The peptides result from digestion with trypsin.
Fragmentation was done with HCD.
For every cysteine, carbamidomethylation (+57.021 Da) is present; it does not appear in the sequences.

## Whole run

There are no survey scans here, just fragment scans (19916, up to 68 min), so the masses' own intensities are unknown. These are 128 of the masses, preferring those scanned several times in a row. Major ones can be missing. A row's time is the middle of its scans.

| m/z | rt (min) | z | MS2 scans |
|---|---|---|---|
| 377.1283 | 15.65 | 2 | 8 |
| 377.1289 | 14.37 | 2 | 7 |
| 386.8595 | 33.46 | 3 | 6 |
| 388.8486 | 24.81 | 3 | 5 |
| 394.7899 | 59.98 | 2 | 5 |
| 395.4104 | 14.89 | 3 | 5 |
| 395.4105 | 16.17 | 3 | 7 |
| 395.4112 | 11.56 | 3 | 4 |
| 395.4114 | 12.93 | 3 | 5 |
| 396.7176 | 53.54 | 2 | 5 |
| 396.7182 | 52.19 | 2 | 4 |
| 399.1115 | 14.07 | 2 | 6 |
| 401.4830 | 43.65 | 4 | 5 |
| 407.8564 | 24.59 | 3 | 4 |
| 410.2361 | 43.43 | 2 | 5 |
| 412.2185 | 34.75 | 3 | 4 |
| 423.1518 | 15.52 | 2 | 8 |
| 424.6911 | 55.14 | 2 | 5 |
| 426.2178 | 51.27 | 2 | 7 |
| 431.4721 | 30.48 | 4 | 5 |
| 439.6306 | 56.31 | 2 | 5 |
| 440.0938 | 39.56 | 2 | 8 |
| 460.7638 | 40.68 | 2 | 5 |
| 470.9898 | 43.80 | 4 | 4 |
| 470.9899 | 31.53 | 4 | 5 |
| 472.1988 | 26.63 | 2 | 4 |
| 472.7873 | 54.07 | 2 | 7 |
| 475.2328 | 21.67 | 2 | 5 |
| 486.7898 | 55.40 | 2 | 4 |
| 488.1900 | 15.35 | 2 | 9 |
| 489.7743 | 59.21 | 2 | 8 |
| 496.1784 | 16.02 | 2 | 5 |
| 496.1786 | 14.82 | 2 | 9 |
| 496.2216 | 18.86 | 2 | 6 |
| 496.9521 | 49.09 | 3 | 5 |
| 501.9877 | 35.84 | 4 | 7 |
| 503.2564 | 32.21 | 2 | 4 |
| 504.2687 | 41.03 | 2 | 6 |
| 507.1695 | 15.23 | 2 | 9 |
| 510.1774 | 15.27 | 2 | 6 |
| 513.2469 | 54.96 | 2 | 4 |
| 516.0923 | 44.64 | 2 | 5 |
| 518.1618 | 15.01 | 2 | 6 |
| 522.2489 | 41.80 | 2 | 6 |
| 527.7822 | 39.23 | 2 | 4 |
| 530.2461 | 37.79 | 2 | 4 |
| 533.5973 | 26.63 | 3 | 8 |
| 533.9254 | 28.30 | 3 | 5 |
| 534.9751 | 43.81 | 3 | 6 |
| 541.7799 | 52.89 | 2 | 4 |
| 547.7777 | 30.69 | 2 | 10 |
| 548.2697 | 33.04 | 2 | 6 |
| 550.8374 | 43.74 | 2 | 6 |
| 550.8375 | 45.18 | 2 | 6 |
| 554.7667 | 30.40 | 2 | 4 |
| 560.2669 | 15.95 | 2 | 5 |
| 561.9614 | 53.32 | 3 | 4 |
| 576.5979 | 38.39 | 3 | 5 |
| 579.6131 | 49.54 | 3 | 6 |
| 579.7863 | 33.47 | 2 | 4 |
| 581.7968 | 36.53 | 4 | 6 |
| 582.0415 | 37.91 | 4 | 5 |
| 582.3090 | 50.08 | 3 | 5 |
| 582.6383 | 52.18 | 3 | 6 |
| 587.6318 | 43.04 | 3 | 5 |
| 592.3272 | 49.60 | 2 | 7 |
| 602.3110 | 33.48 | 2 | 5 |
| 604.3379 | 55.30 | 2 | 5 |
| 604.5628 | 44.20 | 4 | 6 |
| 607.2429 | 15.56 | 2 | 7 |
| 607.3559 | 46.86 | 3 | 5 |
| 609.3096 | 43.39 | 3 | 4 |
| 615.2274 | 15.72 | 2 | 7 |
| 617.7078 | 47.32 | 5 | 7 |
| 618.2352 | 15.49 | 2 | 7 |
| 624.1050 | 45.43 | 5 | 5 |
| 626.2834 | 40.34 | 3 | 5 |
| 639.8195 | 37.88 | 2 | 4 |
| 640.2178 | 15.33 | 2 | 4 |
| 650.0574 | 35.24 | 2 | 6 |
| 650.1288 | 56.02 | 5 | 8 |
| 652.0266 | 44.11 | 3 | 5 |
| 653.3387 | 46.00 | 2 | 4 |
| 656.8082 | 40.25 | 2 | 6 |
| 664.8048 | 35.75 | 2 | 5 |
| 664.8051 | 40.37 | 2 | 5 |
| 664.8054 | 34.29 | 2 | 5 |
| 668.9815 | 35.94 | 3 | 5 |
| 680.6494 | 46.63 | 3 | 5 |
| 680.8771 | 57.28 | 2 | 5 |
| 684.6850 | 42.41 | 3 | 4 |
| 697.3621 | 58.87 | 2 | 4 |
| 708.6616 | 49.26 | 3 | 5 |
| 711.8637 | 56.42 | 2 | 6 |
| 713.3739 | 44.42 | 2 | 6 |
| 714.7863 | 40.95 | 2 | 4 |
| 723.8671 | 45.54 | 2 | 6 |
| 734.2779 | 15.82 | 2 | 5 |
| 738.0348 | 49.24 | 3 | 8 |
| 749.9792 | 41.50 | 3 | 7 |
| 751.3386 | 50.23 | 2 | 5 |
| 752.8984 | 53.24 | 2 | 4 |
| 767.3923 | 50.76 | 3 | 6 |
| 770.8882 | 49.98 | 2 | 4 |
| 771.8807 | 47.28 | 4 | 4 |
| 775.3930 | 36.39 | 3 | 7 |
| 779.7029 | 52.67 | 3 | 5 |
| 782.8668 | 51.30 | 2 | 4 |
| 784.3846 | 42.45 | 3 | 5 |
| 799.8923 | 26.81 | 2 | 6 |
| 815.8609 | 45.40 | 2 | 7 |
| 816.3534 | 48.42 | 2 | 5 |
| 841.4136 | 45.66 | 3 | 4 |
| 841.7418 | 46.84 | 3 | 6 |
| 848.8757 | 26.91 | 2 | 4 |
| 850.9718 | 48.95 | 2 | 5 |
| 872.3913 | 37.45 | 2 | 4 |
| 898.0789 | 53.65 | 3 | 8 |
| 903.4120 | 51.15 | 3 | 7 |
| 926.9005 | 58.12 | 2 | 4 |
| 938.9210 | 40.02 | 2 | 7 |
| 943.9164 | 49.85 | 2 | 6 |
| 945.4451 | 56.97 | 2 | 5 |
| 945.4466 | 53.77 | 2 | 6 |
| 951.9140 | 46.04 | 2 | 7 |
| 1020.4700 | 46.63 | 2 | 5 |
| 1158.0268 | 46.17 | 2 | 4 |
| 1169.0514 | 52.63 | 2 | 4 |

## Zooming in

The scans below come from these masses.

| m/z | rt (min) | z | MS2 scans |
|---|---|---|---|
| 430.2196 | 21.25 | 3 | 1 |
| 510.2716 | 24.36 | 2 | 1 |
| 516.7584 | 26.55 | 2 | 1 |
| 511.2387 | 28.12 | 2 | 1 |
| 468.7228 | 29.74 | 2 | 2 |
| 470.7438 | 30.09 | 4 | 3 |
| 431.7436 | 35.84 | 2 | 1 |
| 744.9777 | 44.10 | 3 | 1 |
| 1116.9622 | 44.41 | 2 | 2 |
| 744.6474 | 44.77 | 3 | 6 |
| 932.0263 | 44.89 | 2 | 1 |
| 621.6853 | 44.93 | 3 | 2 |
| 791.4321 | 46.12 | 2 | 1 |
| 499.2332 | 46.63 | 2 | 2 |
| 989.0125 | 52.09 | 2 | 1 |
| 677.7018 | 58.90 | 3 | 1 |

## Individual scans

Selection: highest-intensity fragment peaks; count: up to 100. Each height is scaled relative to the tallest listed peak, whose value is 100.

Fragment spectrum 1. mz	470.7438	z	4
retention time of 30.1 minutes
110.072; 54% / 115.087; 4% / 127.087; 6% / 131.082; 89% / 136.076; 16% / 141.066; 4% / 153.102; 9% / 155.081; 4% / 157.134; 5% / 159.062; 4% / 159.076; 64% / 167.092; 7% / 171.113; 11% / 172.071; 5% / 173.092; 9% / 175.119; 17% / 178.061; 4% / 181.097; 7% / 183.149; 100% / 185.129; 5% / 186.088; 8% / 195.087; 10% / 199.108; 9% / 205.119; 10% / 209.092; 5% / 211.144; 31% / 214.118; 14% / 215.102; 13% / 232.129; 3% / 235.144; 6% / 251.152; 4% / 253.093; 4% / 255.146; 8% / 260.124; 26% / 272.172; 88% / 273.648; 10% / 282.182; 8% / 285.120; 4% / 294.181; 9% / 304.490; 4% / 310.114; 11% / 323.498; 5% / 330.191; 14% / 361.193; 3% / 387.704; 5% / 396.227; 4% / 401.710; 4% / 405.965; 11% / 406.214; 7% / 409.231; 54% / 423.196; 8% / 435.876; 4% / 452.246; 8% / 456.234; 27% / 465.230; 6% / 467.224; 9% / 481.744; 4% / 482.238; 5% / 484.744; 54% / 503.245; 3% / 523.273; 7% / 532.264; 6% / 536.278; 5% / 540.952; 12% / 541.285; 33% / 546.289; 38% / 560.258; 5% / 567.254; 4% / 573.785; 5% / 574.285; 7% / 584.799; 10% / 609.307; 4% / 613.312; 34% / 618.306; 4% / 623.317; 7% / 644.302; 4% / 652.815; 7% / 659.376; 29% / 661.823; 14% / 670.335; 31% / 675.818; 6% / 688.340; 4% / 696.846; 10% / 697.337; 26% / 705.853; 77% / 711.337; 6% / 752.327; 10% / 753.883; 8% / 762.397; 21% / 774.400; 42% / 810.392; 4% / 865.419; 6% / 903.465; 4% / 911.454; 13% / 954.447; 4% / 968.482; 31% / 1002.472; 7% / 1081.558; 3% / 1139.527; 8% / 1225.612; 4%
Shortlist: {"SATPIANGSLGHDIHHPR": "99%"}
What each peak is: 175.119: y1 +R, 272.172: y2 +P, 409.231: y3 +H, 205.119: y3++, 546.289: y4 +H, 273.648: y4++, 659.376: y5 +I, 330.191: y5++, 774.400: y6 +D, 387.704: y6++, 911.454: y7 +H, 456.234: y7++, 304.490: y7+++, 968.482: y8 +G, 484.744: y8++, 323.498: y8+++, 1081.558: y9 +L, 541.285: y9++, 361.193: y9+++, 584.799: y10++ +S, 1225.612: y11 +G, 613.312: y11++, 670.335: y12++ +N, 705.853: y13++ +A, 762.397: y14++ +I, 540.952: y15+++ +P, 405.965: y15++++, 159.076: b2 +SA, 260.124: b3 +T, 255.146: y2-NH3, 661.823: y12-NH3++, 696.846: y13-H2O++, 697.337: y13-NH3++, 753.883: y14-NH3++, 141.066: b2-H2O, 452.246: b5-H2O, 131.082: a2, 232.129: a3, 155.081: AT-H2O internal, 157.134: IA-CO internal, 167.092: GH-CO internal, 171.113: LG internal, 172.071: NG internal, 173.092: AT internal, 181.097: TP-H2O internal, 183.149: PI-CO internal, 185.129: IA internal, 186.088: AN internal, 195.087: GH internal, 199.108: TP internal, 211.144: PI internal, 251.152: IH internal, 253.093: HD internal, 282.182: PIA internal, 310.114: GHD internal, 396.227: PIAN internal, 423.196: LGHD internal, 110.072: immonium H, 406.214: y15++++ iso1

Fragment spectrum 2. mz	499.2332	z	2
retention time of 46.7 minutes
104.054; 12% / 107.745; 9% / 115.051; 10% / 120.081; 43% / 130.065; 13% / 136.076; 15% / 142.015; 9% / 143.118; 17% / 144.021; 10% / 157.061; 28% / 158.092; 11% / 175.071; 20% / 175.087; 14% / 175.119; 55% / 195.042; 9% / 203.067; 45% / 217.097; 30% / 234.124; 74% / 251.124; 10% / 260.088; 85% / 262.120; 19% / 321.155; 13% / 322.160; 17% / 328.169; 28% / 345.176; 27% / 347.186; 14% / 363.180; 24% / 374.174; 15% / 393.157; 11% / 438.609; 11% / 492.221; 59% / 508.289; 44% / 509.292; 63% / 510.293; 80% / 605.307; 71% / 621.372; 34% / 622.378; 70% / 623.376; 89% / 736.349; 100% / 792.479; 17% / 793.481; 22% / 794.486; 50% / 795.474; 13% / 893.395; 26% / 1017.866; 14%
Shortlist: {"NFMIEMGR": "99%"}
What each peak is: 175.119: y1 +R, 363.180: y3 +MG, 492.221: y4 +E, 605.307: y5 +I, 736.349: y6 +M, 262.120: b2 +NF, 393.157: b3 +M, 158.092: y1-NH3, 234.124: a2, 374.174: MIE internal, 104.054: immonium M, 120.081: immonium F

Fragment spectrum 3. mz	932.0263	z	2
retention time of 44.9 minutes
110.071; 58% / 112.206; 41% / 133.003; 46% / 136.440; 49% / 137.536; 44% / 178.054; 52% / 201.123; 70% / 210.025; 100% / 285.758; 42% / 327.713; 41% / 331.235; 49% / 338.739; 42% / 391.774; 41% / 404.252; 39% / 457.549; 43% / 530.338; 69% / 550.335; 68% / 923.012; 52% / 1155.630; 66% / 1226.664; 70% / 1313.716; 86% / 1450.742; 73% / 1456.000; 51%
Shortlist: {"SLLVHSAGGGVGQAVAQLAK": "90%"}
What each peak is: 331.235: y3 +LAK, 530.338: y5 +AQ, 1155.630: y13, 1226.664: y14 +A, 1313.716: y15 +S, 201.123: b2 +SL, 550.335: b5 +LVH, 923.012: precursor-H2O++, 110.071: immonium H

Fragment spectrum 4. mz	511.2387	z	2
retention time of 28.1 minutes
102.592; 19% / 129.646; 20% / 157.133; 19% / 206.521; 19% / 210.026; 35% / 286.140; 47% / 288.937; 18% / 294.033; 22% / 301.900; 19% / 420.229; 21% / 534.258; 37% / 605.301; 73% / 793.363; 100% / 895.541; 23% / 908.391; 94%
Shortlist: {"IDGMANSASR": "99%"}
What each peak is: 534.258: y5, 605.301: y6 +A, 793.363: y8 +GM, 908.391: y9 +D, 286.140: b3 +IDG

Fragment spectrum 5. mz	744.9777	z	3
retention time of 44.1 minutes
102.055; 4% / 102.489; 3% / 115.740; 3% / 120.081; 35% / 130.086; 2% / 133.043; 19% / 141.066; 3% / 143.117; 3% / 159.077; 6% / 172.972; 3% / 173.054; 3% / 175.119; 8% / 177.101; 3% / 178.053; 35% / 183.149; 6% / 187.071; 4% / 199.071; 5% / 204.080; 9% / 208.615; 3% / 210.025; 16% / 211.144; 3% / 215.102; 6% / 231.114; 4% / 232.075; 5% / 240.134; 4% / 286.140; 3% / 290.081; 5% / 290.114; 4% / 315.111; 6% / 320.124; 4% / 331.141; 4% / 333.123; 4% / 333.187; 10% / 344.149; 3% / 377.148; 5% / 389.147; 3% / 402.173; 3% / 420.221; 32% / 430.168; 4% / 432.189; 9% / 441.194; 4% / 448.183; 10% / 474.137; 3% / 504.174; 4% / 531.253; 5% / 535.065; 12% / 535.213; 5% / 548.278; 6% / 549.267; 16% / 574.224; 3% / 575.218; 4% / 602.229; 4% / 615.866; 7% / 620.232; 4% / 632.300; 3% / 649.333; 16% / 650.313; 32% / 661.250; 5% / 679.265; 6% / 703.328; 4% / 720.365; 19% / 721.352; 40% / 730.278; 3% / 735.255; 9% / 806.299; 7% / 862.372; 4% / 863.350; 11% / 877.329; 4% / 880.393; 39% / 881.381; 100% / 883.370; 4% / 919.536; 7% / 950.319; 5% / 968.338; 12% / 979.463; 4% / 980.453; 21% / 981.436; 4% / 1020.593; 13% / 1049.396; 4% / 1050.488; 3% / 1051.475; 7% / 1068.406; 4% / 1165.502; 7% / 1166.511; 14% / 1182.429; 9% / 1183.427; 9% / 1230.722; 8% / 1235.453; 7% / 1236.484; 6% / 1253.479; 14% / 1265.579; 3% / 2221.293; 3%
Shortlist: {"DGFGASGSCEVDAVCATQ(deam)SGTR": "95%"}
What each peak is: 175.119: y1 +R, 333.187: y3 +GT, 420.221: y4 +S, 549.267: y5 +Q(deam), 650.313: y6 +T, 721.352: y7 +A, 881.381: y8 +C, 441.194: y8++, 980.453: y9 +V, 1051.475: y10 +A, 1166.511: y11 +D, 1265.579: y12 +V, 173.054: b2 +DG, 320.124: b3 +F, 377.148: b4 +G, 448.183: b5 +A, 535.213: b6 +S, 679.265: b8 +GS, 968.338: b10 +CE, 1182.429: b12 +VD, 1253.479: b13 +A, 531.253: y5-H2O, 632.300: y6-H2O, 703.328: y7-H2O, 432.189: y8-H2O++, 430.168: b5-H2O, 574.224: b7-H2O, 661.250: b8-H2O, 950.319: b10-H2O, 1049.396: b11-H2O, 1235.453: b13-H2O, 141.066: AS-H2O internal, 159.077: AS internal, 187.071: DA internal, 204.080: CA-CO internal, 215.102: VD internal, 232.075: CA internal, 286.140: VDA internal, 290.081: CE internal, 315.111: CAT-H2O internal, 331.141: AVC internal, 333.123: CAT internal, 389.147: CEV internal, 504.174: CEVD internal, 102.055: immonium E, 120.081: immonium F, 133.043: immonium C(cam), 1183.427: b12 iso1

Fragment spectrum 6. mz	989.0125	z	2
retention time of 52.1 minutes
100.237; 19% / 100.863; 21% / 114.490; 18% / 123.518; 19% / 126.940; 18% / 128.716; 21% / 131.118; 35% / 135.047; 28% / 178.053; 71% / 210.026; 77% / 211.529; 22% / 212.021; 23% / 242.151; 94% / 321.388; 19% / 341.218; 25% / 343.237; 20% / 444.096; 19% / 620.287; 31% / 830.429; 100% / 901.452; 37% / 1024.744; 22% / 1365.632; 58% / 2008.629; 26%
Shortlist: {"IQVTGIYDSVAPLTENEK": "90%"}
What each peak is: 620.287: y5, 830.429: y7 +PL, 901.452: y8 +A, 1365.632: y12, 242.151: b2 +IQ, 341.218: b3 +V

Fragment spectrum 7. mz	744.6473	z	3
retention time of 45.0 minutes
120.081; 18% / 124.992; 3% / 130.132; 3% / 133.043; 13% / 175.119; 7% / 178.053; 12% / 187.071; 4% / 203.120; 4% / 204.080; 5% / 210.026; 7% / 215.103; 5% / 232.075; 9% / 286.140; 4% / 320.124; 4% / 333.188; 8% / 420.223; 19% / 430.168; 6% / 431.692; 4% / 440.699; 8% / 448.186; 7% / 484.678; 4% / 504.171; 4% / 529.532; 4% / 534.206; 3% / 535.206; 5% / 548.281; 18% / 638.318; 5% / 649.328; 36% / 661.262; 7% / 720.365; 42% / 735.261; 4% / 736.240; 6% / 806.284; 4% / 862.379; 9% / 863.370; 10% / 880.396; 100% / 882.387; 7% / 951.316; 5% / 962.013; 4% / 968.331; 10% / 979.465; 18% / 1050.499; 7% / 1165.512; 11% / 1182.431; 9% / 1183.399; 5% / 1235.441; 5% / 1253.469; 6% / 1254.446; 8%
Compared with scan 5, this peptide measures about 0.99 Da lighter. Shared peaks include that scan's b5, b6, b10, b12, b13, y1, y3 and y4. Shifted by that mass, divided by the ion's charge: scan 5's y5 to 548.281, y6 to 649.328, y7 to 720.365, y8 to 880.396, y8++ to 440.699.
Shortlist: {"DGFGASGSCEVDAVCATQSGTR": "99%"}
What each peak is: 175.119: y1 +R, 333.188: y3 +GT, 420.223: y4 +S, 548.281: y5 +Q, 649.328: y6 +T, 720.365: y7 +A, 880.396: y8 +C, 440.699: y8++, 979.465: y9 +V, 1050.499: y10 +A, 1165.512: y11 +D, 320.124: b3 +DGF, 448.186: b5 +GA, 535.206: b6 +S, 968.331: b10, 1182.431: b12 +VD, 1253.469: b13 +A, 862.379: y8-H2O, 863.370: y8-NH3, 431.692: y8-H2O++, 430.168: b5-H2O, 661.262: b8-H2O, 1235.441: b13-H2O, 187.071: DA internal, 204.080: CA-CO internal, 215.103: VD internal, 232.075: CA internal, 286.140: VDA internal, 120.081: immonium F, 133.043: immonium C(cam)

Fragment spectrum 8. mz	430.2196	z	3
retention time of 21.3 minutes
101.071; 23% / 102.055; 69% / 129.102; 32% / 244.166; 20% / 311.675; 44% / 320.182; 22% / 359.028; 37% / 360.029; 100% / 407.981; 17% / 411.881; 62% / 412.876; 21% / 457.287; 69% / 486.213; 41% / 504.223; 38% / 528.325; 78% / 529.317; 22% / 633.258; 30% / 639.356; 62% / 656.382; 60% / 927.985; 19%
Shortlist: {"KCNTEQAGRPK": "99%"}
What each peak is: 244.166: y2 +PK, 457.287: y4 +GR, 528.325: y5 +A, 656.382: y6 +Q, 504.223: b4, 129.102: y1-H2O, 639.356: y6-NH3, 320.182: y6-NH3++, 486.213: b4-H2O, 101.071: immonium Q, 102.055: immonium E

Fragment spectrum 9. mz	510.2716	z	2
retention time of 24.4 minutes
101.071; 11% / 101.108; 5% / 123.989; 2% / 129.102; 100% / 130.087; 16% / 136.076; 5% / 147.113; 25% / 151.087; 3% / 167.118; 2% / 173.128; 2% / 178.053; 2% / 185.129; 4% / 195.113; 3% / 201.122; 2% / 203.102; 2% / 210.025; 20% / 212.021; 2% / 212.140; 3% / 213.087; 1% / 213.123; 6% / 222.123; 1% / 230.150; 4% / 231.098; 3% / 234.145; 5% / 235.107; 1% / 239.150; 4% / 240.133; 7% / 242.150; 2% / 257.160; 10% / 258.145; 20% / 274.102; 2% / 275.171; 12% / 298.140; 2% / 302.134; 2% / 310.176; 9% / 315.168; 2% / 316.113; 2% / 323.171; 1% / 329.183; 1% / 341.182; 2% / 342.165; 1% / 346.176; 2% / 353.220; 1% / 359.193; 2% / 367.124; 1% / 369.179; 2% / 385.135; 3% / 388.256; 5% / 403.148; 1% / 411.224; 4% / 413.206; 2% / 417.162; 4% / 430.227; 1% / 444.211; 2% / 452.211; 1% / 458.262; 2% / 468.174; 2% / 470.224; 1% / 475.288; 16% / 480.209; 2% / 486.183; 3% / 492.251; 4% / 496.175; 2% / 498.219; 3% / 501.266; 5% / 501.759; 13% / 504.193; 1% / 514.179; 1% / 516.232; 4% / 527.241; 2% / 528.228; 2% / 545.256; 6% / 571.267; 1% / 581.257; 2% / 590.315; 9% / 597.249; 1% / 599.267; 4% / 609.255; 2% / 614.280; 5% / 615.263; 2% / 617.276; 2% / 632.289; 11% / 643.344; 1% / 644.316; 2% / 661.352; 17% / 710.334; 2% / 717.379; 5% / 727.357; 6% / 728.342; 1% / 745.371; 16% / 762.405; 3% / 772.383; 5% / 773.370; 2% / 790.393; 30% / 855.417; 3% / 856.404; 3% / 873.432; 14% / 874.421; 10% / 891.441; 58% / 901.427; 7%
Shortlist: {"KTEADSLQK": "99%"}
What each peak is: 147.113: y1 +K, 275.171: y2 +Q, 388.256: y3 +L, 475.288: y4 +S, 590.315: y5 +D, 661.352: y6 +A, 790.393: y7 +E, 891.441: y8 +T, 230.150: b2 +KT, 359.193: b3 +E, 430.227: b4 +A, 545.256: b5 +D, 632.289: b6 +S, 745.371: b7 +L, 873.432: b8 +Q, 129.102: y1-H2O, 130.087: y1-NH3, 257.160: y2-H2O, 258.145: y2-NH3, 458.262: y4-NH3, 643.344: y6-H2O, 772.383: y7-H2O, 773.370: y7-NH3, 874.421: y8-NH3, 212.140: b2-H2O, 213.123: b2-NH3, 341.182: b3-H2O, 342.165: b3-NH3, 413.206: b4-NH3, 527.241: b5-H2O, 528.228: b5-NH3, 614.280: b6-H2O, 615.263: b6-NH3, 727.357: b7-H2O, 728.342: b7-NH3, 855.417: b8-H2O, 856.404: b8-NH3, 101.108: a1, 717.379: a7, 501.266: precursor-H2O++, 501.759: precursor-NH3++, 173.128: SL-CO internal, 201.122: SL internal, 203.102: TE-CO internal, 213.087: TE-H2O internal, 231.098: TE internal, 242.150: LQ internal, 274.102: ADS internal, 302.134: TEA internal, 316.113: EAD internal, 329.183: SLQ internal, 403.148: EADS internal, 417.162: TEAD internal, 444.211: DSLQ internal, 101.071: immonium Q

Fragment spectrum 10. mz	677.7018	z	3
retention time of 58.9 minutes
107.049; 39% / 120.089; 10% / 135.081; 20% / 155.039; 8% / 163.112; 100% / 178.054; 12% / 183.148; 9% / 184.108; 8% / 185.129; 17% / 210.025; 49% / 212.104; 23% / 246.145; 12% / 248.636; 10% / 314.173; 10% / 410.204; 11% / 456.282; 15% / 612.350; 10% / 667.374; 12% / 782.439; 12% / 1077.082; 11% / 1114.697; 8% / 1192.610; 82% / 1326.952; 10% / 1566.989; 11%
Shortlist: {"LAELGGAVAAAGGQPTPNPLNL": "90%"}
What each peak is: 246.145: y2 +NL, 456.282: y4 +PL, 667.374: y6 +PN, 185.129: b2 +LA, 314.173: b3 +E, 782.439: b9

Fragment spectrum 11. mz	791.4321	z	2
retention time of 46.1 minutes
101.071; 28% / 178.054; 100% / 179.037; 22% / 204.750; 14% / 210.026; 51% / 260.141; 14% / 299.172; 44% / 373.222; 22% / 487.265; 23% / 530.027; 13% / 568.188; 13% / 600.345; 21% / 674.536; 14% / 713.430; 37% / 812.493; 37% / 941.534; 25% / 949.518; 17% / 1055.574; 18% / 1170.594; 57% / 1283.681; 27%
Shortlist: {"IGQIDNEVIINPTR": "99%"}
What each peak is: 373.222: y3 +PTR, 487.265: y4 +N, 600.345: y5 +I, 713.430: y6 +I, 812.493: y7 +V, 941.534: y8 +E, 1055.574: y9 +N, 1170.594: y10 +D, 1283.681: y11 +I, 299.172: b3 +IGQ, 101.071: immonium Q

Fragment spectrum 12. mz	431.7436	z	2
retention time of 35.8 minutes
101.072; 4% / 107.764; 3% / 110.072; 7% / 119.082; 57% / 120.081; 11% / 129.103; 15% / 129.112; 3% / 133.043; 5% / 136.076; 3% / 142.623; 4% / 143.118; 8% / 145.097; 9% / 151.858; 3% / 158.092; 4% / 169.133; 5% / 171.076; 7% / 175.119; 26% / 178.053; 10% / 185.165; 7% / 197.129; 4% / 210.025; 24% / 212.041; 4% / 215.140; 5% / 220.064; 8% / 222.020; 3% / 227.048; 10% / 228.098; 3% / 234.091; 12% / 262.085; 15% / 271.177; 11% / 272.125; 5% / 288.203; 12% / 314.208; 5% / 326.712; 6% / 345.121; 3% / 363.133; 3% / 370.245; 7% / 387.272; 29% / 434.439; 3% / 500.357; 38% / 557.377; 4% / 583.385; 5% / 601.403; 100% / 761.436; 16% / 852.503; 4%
Shortlist: {"TCTIVLR": "99%"}
What each peak is: 175.119: y1 +R, 288.203: y2 +L, 387.272: y3 +V, 500.357: y4 +I, 601.403: y5 +T, 761.436: y6 +C, 262.085: b2 +TC, 363.133: b3 +T, 158.092: y1-NH3, 271.177: y2-NH3, 370.245: y3-NH3, 345.121: b3-H2O, 234.091: a2, 197.129: TI-H2O internal, 215.140: TI internal, 314.208: TIV internal, 133.043: immonium C(cam)

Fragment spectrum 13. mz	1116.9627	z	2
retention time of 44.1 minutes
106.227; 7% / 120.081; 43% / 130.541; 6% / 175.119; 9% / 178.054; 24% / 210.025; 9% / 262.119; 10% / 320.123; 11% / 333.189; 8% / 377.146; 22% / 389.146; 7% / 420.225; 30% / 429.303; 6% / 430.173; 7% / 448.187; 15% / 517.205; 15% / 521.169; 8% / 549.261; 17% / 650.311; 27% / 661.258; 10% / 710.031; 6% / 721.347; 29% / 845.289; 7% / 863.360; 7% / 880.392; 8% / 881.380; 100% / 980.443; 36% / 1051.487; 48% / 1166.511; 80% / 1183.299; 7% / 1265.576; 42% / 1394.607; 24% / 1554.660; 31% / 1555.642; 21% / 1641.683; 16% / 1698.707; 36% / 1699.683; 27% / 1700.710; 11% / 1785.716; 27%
The same neutral mass as scan 5, in a different charge state and at about the same time. The peaks in common include scan 5's y5, y6, y7, y8, y9, y10, y11 and y12.
Shortlist: {"DGFGASGSCEVDAVCATQ(deam)SGTR": "99%"}
What each peak is: 175.119: y1 +R, 333.189: y3 +GT, 420.225: y4 +S, 549.261: y5 +Q(deam), 650.311: y6 +T, 721.347: y7 +A, 881.380: y8 +C, 980.443: y9 +V, 1051.487: y10 +A, 1166.511: y11 +D, 1265.576: y12 +V, 1394.607: y13 +E, 1554.660: y14 +C, 1641.683: y15 +S, 1698.707: y16 +G, 1785.716: y17 +S, 320.123: b3 +DGF, 377.146: b4 +G, 448.187: b5 +A, 863.360: y8-H2O, 430.173: b5-H2O, 517.205: b6-H2O, 661.258: b8-H2O, 262.119: GFG internal, 389.146: CEV internal, 120.081: immonium F

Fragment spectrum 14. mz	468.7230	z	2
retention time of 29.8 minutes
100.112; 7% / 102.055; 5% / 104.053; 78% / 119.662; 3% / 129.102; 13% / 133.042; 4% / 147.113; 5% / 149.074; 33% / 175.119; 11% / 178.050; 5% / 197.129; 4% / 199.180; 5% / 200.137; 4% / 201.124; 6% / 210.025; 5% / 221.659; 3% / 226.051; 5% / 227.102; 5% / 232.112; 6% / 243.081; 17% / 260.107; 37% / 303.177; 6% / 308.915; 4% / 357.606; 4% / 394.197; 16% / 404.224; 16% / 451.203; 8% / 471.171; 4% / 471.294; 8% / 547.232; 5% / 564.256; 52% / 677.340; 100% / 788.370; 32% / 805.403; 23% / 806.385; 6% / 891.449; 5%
Shortlist: {"MQICTQR": "99%"}
What each peak is: 175.119: y1 +R, 303.177: y2 +Q, 404.224: y3 +T, 564.256: y4 +C, 677.340: y5 +I, 805.403: y6 +Q, 260.107: b2 +MQ, 547.232: y4-NH3, 788.370: y6-NH3, 394.197: y6-H2O++, 243.081: b2-NH3, 232.112: a2, 104.053: immonium M, 133.042: immonium C(cam)

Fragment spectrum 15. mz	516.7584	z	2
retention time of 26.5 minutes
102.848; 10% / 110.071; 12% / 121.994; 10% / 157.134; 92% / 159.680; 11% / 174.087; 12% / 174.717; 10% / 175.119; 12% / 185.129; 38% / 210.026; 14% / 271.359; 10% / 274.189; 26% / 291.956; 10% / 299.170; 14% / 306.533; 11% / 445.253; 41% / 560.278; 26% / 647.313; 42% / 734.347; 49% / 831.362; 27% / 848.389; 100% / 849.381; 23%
Shortlist: {"ALNSSN(deam)GVNR": "98%"}
What each peak is: 175.119: y1 +R, 445.253: y4 +GVN, 560.278: y5 +N(deam), 647.313: y6 +S, 734.347: y7 +S, 848.389: y8 +N, 185.129: b2 +AL, 299.170: b3 +N, 831.362: y8-NH3, 157.134: a2

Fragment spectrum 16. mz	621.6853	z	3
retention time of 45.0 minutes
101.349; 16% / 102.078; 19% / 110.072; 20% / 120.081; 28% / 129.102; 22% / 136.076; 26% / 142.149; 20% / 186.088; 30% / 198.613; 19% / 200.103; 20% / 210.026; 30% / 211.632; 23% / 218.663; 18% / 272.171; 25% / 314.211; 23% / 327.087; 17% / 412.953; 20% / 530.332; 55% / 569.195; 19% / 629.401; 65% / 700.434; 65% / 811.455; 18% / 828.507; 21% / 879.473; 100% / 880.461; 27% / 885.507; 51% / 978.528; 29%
Shortlist: {"SLLVHSAGGGVGQAVAQLAK": "90%"}
What each peak is: 530.332: y5, 629.401: y6 +V, 700.434: y7 +A, 828.507: y8 +Q, 885.507: y9 +G, 314.211: b3 +SLL, 879.473: b10, 978.528: b11 +V, 129.102: y1-H2O, 811.455: y8-NH3, 186.088: GQ internal, 200.103: QA internal, 110.072: immonium H

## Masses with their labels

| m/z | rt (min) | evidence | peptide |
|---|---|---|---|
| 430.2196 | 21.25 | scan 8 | KCNTEQAGRPK |
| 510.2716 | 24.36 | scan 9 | KTEADSLQK |
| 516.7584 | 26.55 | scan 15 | ALNSSN(deam)GVNR |
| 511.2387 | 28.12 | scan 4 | IDGMANSASR |
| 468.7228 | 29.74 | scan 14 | MQICTQR |
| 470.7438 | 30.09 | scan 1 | SATPIANGSLGHDIHHPR |
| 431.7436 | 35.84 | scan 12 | TCTIVLR |
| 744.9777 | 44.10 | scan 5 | DGFGASGSCEVDAVCATQ(deam)SGTR |
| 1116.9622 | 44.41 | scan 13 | DGFGASGSCEVDAVCATQ(deam)SGTR |
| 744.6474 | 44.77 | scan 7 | DGFGASGSCEVDAVCATQSGTR |
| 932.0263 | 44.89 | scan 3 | SLLVHSAGGGVGQAVAQLAK |
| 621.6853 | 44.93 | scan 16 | SLLVHSAGGGVGQAVAQLAK |
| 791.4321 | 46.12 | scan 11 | IGQIDNEVIINPTR |
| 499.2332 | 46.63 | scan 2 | NFMIEMGR |
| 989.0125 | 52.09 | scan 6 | IQVTGIYDSVAPLTENEK |
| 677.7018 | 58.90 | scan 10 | LAELGGAVAAAGGQPTPNPLNL |